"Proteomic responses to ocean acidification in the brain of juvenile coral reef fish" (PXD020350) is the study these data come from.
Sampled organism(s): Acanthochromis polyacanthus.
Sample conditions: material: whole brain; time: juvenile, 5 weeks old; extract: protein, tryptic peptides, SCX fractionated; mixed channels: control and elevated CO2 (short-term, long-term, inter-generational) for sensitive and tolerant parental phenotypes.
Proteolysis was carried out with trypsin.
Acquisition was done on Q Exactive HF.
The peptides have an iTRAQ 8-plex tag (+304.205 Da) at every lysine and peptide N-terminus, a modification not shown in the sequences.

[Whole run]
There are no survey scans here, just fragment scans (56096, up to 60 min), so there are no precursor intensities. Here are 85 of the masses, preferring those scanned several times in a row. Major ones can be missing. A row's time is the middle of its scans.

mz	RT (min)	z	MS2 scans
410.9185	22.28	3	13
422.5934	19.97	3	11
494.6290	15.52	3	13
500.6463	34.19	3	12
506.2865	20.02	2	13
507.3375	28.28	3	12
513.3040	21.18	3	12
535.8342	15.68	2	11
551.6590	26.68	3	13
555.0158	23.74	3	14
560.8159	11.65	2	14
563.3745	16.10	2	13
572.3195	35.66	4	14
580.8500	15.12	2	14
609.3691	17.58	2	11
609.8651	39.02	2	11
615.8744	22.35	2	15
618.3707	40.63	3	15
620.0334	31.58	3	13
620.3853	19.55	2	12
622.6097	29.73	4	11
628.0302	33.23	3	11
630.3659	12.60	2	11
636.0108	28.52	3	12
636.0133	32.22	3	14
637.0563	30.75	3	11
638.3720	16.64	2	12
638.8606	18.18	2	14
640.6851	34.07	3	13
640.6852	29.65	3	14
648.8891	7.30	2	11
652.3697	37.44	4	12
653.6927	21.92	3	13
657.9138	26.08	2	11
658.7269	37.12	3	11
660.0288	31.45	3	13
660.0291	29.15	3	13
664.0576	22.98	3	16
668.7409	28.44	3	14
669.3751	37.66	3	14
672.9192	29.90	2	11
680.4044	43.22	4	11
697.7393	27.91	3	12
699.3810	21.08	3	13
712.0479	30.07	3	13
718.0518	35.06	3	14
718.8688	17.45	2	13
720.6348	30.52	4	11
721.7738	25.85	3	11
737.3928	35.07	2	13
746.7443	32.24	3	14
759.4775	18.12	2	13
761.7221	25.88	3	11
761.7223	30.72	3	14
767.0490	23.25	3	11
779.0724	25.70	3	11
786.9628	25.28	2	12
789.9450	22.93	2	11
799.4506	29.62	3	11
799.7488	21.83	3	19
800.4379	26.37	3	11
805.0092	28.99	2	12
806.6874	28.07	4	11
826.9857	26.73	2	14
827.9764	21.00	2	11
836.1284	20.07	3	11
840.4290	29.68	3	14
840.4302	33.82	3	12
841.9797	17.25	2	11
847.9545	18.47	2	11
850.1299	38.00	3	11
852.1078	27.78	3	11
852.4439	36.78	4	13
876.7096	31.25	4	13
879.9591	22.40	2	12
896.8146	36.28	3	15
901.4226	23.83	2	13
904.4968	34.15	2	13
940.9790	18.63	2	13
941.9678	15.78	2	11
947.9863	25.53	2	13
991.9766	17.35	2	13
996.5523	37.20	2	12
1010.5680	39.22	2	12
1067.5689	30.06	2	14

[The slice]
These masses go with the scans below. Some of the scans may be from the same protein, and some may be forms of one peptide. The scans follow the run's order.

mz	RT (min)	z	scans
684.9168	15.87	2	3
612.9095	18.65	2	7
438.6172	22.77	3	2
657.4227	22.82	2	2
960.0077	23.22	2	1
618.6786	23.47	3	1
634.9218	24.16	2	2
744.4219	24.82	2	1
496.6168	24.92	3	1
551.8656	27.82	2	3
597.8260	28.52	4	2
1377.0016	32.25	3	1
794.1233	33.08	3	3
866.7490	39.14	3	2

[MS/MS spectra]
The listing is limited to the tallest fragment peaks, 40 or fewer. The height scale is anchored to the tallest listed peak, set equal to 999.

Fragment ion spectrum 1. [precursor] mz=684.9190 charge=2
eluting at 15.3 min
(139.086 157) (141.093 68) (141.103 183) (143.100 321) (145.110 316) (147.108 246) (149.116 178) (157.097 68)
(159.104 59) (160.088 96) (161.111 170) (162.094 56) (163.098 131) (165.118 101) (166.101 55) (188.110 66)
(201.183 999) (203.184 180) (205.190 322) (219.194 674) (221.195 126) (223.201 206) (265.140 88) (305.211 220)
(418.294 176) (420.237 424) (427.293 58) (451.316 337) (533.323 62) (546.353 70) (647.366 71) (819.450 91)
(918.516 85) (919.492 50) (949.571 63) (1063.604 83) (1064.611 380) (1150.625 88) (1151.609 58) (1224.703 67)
Annotated peaks:
451.32 → y1
420.24 → b1
533.32 → b2
647.37 → b3
819.45 → b5
918.52 → b6
305.21 → cleaved tag
Best match: DINTAVK
How sure: speculative
Next best: LQAAETK, speculative

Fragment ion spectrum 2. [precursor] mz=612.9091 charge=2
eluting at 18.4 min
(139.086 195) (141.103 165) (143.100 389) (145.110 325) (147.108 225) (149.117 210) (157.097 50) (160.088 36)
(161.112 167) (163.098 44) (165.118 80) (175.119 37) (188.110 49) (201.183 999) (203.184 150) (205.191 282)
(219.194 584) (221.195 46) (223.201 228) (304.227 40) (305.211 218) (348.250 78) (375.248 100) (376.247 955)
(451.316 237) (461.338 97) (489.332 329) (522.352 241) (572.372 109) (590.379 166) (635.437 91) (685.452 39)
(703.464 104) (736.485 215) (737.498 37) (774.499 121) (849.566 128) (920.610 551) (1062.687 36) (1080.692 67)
Annotated peaks: none
Best match: unknown

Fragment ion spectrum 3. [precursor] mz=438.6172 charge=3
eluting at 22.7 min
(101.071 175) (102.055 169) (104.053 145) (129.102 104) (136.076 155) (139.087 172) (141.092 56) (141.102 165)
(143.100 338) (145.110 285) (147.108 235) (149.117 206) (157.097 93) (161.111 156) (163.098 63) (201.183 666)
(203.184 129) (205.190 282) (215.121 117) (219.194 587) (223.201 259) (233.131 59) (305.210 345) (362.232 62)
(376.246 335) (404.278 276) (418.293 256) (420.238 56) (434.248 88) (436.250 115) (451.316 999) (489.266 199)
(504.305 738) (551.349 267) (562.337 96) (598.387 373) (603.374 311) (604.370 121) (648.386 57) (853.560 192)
Annotated peaks: none
Best match: none found

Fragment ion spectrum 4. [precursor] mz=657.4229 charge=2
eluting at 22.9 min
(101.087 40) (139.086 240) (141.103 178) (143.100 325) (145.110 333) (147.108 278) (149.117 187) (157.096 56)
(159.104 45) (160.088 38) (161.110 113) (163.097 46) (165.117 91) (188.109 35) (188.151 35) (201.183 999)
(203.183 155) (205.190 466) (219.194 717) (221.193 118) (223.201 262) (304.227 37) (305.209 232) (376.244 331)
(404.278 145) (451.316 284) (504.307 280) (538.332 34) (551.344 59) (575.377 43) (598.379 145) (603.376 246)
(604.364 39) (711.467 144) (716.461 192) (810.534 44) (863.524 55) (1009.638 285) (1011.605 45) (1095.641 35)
Annotated peaks: none
Best match: unidentified

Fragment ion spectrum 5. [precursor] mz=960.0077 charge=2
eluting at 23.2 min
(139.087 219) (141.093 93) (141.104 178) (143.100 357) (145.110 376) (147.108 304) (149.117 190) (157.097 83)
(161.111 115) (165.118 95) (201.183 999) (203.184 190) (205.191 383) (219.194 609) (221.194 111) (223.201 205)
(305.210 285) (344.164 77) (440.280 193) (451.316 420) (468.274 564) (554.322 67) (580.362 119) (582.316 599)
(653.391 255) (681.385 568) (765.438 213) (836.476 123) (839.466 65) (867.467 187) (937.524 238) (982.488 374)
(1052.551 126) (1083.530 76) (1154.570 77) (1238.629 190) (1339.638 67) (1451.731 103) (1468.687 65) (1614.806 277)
Annotated peaks:
451.32 → y1
580.36 → y2
765.44 → y4
836.48 → y5
937.52 → y6
1052.55 → y7
1238.63 → y8
1451.73 → y10
468.27 → b1
582.32 → b2
681.39 → b3
867.47 → b4
982.49 → b5
1083.53 → b6
1154.57 → b7
1339.64 → b9
1468.69 → b10
440.28 → a1
554.32 → a2
653.39 → a3
839.47 → a4
305.21 → cleaved tag
Best match: YNVWDTAGQEK
How sure: firm

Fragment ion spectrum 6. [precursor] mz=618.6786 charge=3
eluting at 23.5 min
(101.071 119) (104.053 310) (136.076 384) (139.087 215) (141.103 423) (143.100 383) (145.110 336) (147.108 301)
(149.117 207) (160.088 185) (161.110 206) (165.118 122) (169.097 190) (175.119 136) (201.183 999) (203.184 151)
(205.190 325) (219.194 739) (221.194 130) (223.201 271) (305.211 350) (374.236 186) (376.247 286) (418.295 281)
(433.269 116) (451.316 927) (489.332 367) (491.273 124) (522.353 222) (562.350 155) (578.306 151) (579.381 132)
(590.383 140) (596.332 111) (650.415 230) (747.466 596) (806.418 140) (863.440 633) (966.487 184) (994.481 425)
Annotated peaks:
451.32 → y1
579.38 → y2
650.42 → y3
747.47 → y4
374.24 → y4^2
491.27 → b2
578.31 → b3
806.42 → b5
863.44 → b6
994.48 → b7
562.35 → y2-NH3
966.49 → a7
101.07 → imm. Q
104.05 → imm. M
305.21 → cleaved tag
Best match: GESIDGMIPAQK
How sure: firm

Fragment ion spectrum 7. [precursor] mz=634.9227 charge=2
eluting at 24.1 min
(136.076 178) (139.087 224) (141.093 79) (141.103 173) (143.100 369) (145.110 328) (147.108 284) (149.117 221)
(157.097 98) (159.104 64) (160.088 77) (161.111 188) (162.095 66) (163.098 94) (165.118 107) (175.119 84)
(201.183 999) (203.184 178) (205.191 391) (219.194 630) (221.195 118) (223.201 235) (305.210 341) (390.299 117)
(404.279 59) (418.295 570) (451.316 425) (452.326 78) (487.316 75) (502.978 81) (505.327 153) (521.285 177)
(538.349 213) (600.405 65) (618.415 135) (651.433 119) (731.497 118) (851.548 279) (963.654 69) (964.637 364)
Annotated peaks: none
Best match: none found

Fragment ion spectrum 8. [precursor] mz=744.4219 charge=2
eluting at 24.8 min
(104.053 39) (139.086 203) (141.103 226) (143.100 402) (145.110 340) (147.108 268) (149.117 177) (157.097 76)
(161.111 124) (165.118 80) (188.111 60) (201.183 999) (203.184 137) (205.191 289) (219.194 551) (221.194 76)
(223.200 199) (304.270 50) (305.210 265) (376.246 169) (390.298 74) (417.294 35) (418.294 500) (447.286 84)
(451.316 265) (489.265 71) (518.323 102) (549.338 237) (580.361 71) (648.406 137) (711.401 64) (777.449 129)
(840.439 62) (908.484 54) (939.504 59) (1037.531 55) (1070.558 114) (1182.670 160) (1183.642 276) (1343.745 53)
Annotated peaks:
451.32 → y1
580.36 → y2
711.40 → y3
840.44 → y4
939.50 → y5
1070.56 → y6
418.29 → b1
549.34 → b2
648.41 → b3
777.45 → b4
908.48 → b5
1037.53 → b6
390.30 → a1
104.05 → imm. M
305.21 → cleaved tag
Best match: LMVEMEK
How sure: firm

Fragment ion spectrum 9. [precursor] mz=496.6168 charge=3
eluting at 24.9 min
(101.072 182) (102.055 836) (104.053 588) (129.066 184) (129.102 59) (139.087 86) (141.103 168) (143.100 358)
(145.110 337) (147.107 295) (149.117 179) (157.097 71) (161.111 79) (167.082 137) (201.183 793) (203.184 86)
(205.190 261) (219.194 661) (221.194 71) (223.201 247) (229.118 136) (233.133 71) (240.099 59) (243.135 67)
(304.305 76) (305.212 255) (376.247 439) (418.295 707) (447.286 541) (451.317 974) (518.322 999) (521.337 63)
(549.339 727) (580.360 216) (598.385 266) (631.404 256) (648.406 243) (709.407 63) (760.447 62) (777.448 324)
Same neutral mass as scan 8, at another charge and at about the same time. Recurring here: that scan's b1, b2, b3, b4, y1 and y2.
Annotated peaks:
451.32 → y1
580.36 → y2
418.30 → b1
549.34 → b2
648.41 → b3
777.45 → b4
521.34 → a2
102.06 → imm. E
104.05 → imm. M
305.21 → cleaved tag
Best match: LMVEMEK
How sure: firm

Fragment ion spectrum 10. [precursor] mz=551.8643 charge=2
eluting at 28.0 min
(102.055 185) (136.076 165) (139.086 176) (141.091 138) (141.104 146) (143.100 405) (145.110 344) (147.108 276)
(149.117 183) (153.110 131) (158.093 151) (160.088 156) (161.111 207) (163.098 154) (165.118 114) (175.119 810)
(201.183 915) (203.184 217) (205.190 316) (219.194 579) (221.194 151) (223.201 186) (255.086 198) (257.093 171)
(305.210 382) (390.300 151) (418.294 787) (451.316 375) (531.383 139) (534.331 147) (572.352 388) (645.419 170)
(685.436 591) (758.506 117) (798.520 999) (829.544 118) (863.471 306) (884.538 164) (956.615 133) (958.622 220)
Annotated peaks:
175.12 → y1
572.35 → y6
685.44 → y7
418.29 → b1
531.38 → b2
758.51 → b5
829.54 → b6
158.09 → y1-NH3
390.30 → a1
305.21 → cleaved tag
Best match: ILGLGAVR
How sure: good

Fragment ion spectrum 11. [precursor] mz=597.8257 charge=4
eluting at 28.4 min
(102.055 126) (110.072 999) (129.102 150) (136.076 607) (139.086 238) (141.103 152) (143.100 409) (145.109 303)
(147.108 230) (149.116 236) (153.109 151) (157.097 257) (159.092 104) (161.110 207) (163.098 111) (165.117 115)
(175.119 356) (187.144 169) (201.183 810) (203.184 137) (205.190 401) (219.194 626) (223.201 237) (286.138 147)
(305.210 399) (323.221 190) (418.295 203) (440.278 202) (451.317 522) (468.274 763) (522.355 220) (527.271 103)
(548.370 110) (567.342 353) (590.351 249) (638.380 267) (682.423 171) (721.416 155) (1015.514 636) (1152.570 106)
Annotated peaks:
175.12 → y1
527.27 → y4
1015.51 → y8
1152.57 → y9
468.27 → b1
567.34 → b2
638.38 → b3
721.42 → b4-H2O
440.28 → a1
286.14 → int(GVE)
102.06 → imm. E
110.07 → imm. H
136.08 → imm. Y
305.21 → cleaved tag
Best match: YVATLGVEVHPLMFHTNR
How sure: good

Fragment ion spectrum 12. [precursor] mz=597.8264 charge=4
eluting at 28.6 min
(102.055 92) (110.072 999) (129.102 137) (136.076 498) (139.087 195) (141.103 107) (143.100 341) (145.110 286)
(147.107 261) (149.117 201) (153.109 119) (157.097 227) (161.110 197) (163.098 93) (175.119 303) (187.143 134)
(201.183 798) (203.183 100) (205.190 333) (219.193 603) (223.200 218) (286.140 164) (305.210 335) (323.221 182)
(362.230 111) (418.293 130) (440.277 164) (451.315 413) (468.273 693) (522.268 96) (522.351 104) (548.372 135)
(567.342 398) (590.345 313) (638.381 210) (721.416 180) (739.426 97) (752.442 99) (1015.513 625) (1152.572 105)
Same precursor as scan 11 and at about the same time. The peaks in common include scan 11's b1, b2, b3, y1, y8 and y9.
Annotated peaks:
175.12 → y1
1015.51 → y8
1152.57 → y9
468.27 → b1
567.34 → b2
638.38 → b3
739.43 → b4
721.42 → b4-H2O
440.28 → a1
286.14 → int(GVE)
102.06 → imm. E
110.07 → imm. H
136.08 → imm. Y
305.21 → cleaved tag
Best match: YVATLGVEVHPLMFHTNR
How sure: good

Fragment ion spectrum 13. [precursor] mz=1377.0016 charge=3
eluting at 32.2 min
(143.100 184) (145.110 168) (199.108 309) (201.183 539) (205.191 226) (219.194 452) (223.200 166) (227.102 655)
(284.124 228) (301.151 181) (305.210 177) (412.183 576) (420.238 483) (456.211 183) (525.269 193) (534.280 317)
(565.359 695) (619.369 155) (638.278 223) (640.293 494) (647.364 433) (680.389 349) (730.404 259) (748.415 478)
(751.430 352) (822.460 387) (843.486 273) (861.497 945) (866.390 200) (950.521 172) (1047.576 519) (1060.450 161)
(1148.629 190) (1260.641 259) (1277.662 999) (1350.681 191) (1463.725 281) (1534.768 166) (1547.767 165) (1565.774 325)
Annotated peaks: none
Best match: none found

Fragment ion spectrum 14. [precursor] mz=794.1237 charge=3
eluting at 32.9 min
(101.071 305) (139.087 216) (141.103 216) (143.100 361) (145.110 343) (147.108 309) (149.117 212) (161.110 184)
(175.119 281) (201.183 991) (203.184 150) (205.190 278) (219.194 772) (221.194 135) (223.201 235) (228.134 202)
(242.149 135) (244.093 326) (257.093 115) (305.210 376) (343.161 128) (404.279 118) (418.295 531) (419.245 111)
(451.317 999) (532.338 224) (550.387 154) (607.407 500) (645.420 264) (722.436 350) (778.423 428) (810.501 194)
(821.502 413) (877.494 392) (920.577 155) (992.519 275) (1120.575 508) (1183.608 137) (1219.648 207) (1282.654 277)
Annotated peaks:
451.32 → y1
550.39 → y2
607.41 → y3
722.44 → y4
821.50 → y5
920.58 → y6
418.30 → b1
778.42 → b5
877.49 → b6
992.52 → b7
1120.58 → b8
1219.65 → b9
343.16 → int(VDQ)
101.07 → imm. Q
305.21 → cleaved tag
Best match: LGSSEVDQVQLVVDGVK
How sure: firm

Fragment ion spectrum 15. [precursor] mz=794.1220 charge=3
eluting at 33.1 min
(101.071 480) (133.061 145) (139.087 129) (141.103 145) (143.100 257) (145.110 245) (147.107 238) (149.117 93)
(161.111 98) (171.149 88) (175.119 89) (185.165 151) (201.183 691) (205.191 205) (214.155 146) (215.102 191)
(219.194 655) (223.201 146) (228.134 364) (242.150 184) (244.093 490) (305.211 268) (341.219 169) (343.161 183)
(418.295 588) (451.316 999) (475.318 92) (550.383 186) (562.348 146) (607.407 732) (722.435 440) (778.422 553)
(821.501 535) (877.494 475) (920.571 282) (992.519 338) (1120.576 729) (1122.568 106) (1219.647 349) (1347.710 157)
Same precursor as scan 14 and at about the same time. The peaks in common include that scan's b8, b9, y1, y2, y3, y4, y5 and y6.
Annotated peaks:
451.32 → y1
550.38 → y2
607.41 → y3
722.44 → y4
821.50 → y5
920.57 → y6
418.30 → b1
475.32 → b2
562.35 → b3
778.42 → b5
877.49 → b6
992.52 → b7
1120.58 → b8
1219.65 → b9
1347.71 → b10
214.16 → int(QL-CO)
215.10 → int(VD)
228.13 → int(QV)
242.15 → int(QL)
244.09 → int(DQ)
341.22 → int(VQL)
343.16 → int(VDQ)
101.07 → imm. Q
305.21 → cleaved tag
Best match: LGSSEVDQVQLVVDGVK
How sure: firm

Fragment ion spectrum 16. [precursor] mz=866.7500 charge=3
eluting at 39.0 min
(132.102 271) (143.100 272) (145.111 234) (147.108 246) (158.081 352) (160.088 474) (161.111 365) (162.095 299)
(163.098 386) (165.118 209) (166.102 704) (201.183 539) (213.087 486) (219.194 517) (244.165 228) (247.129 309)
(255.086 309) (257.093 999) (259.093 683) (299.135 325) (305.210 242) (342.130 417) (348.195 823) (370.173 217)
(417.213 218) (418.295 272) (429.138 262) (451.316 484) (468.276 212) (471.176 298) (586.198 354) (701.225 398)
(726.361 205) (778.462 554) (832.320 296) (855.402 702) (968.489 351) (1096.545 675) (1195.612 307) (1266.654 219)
Annotated peaks:
132.10 → y1
247.13 → y2
832.32 → y7
468.28 → b1
726.36 → b3
855.40 → b4
968.49 → b5
1096.55 → b6
1195.61 → b7
1266.65 → b8
342.13 → int(PDE)
586.20 → int(PDEED)
701.23 → int(PDEEDD)
305.21 → cleaved tag
Best match: YEEELQVASQTALPDEEDDL
How sure: firm

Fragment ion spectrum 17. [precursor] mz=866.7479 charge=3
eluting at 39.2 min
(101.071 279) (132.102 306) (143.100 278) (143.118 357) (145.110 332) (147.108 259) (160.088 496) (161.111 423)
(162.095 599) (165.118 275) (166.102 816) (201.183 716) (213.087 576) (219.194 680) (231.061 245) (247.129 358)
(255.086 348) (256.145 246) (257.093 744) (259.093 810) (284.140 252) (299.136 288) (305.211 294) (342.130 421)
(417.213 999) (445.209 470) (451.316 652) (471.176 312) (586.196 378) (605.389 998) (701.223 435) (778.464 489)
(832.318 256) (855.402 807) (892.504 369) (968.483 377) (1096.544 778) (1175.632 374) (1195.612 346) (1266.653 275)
The same precursor as scan 16 and at about the same time. Shared peaks include that scan's b4, b5, b6, b7, b8, y1, y2 and y7.
Annotated peaks:
132.10 → y1
247.13 → y2
832.32 → y7
855.40 → b4
968.48 → b5
1096.54 → b6
1195.61 → b7
1266.65 → b8
101.07 → imm. Q
305.21 → cleaved tag
Best match: YEEELQVASQTALPDEEDDL
How sure: good

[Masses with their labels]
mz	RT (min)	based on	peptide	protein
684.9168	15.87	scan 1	DINTAVK (only a guess)	Cytoplasmic dynein 1 heavy chain 1 (A0A3Q1GM75), if the peptide is right
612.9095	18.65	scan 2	not assigned	-
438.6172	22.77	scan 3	not assigned	-
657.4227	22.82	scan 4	not assigned	-
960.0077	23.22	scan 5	YNVWDTAGQEK	GTP-binding nuclear protein Ran (A0A3Q1G6W3)
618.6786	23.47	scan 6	GESIDGMIPAQK	CKM
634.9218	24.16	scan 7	not assigned	-
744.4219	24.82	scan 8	LMVEMEK	CKM
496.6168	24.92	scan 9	LMVEMEK	CKM
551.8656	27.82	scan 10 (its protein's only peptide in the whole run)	ILGLGAVR	Heparan-alpha-glucosaminide N-acetyltransferase (A0A3Q1EEW3) (rests on one peptide)
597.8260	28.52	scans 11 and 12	YVATLGVEVHPLMFHTNR	GTP-binding nuclear protein Ran (A0A3Q1G6W3)
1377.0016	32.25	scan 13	not assigned	-
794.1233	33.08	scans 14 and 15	LGSSEVDQVQLVVDGVK	CKM
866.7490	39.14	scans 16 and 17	YEEELQVASQTALPDEEDDL	GTP-binding nuclear protein Ran (A0A3Q1G6W3)

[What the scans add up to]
- Scans 5, 11, 12, 16 and 17: 3 peptides of GTP-binding nuclear protein Ran (A0A3Q1G6W3). These scans cover residues 38-55, 60-70 and 196-215 of its 215 residues.
- Scans 6, 8, 9, 14 and 15: 3 peptides of creatine kinase (CKM, A0A3Q1F493). These scans cover residues 379-402 and 407-418 of its 418 residues.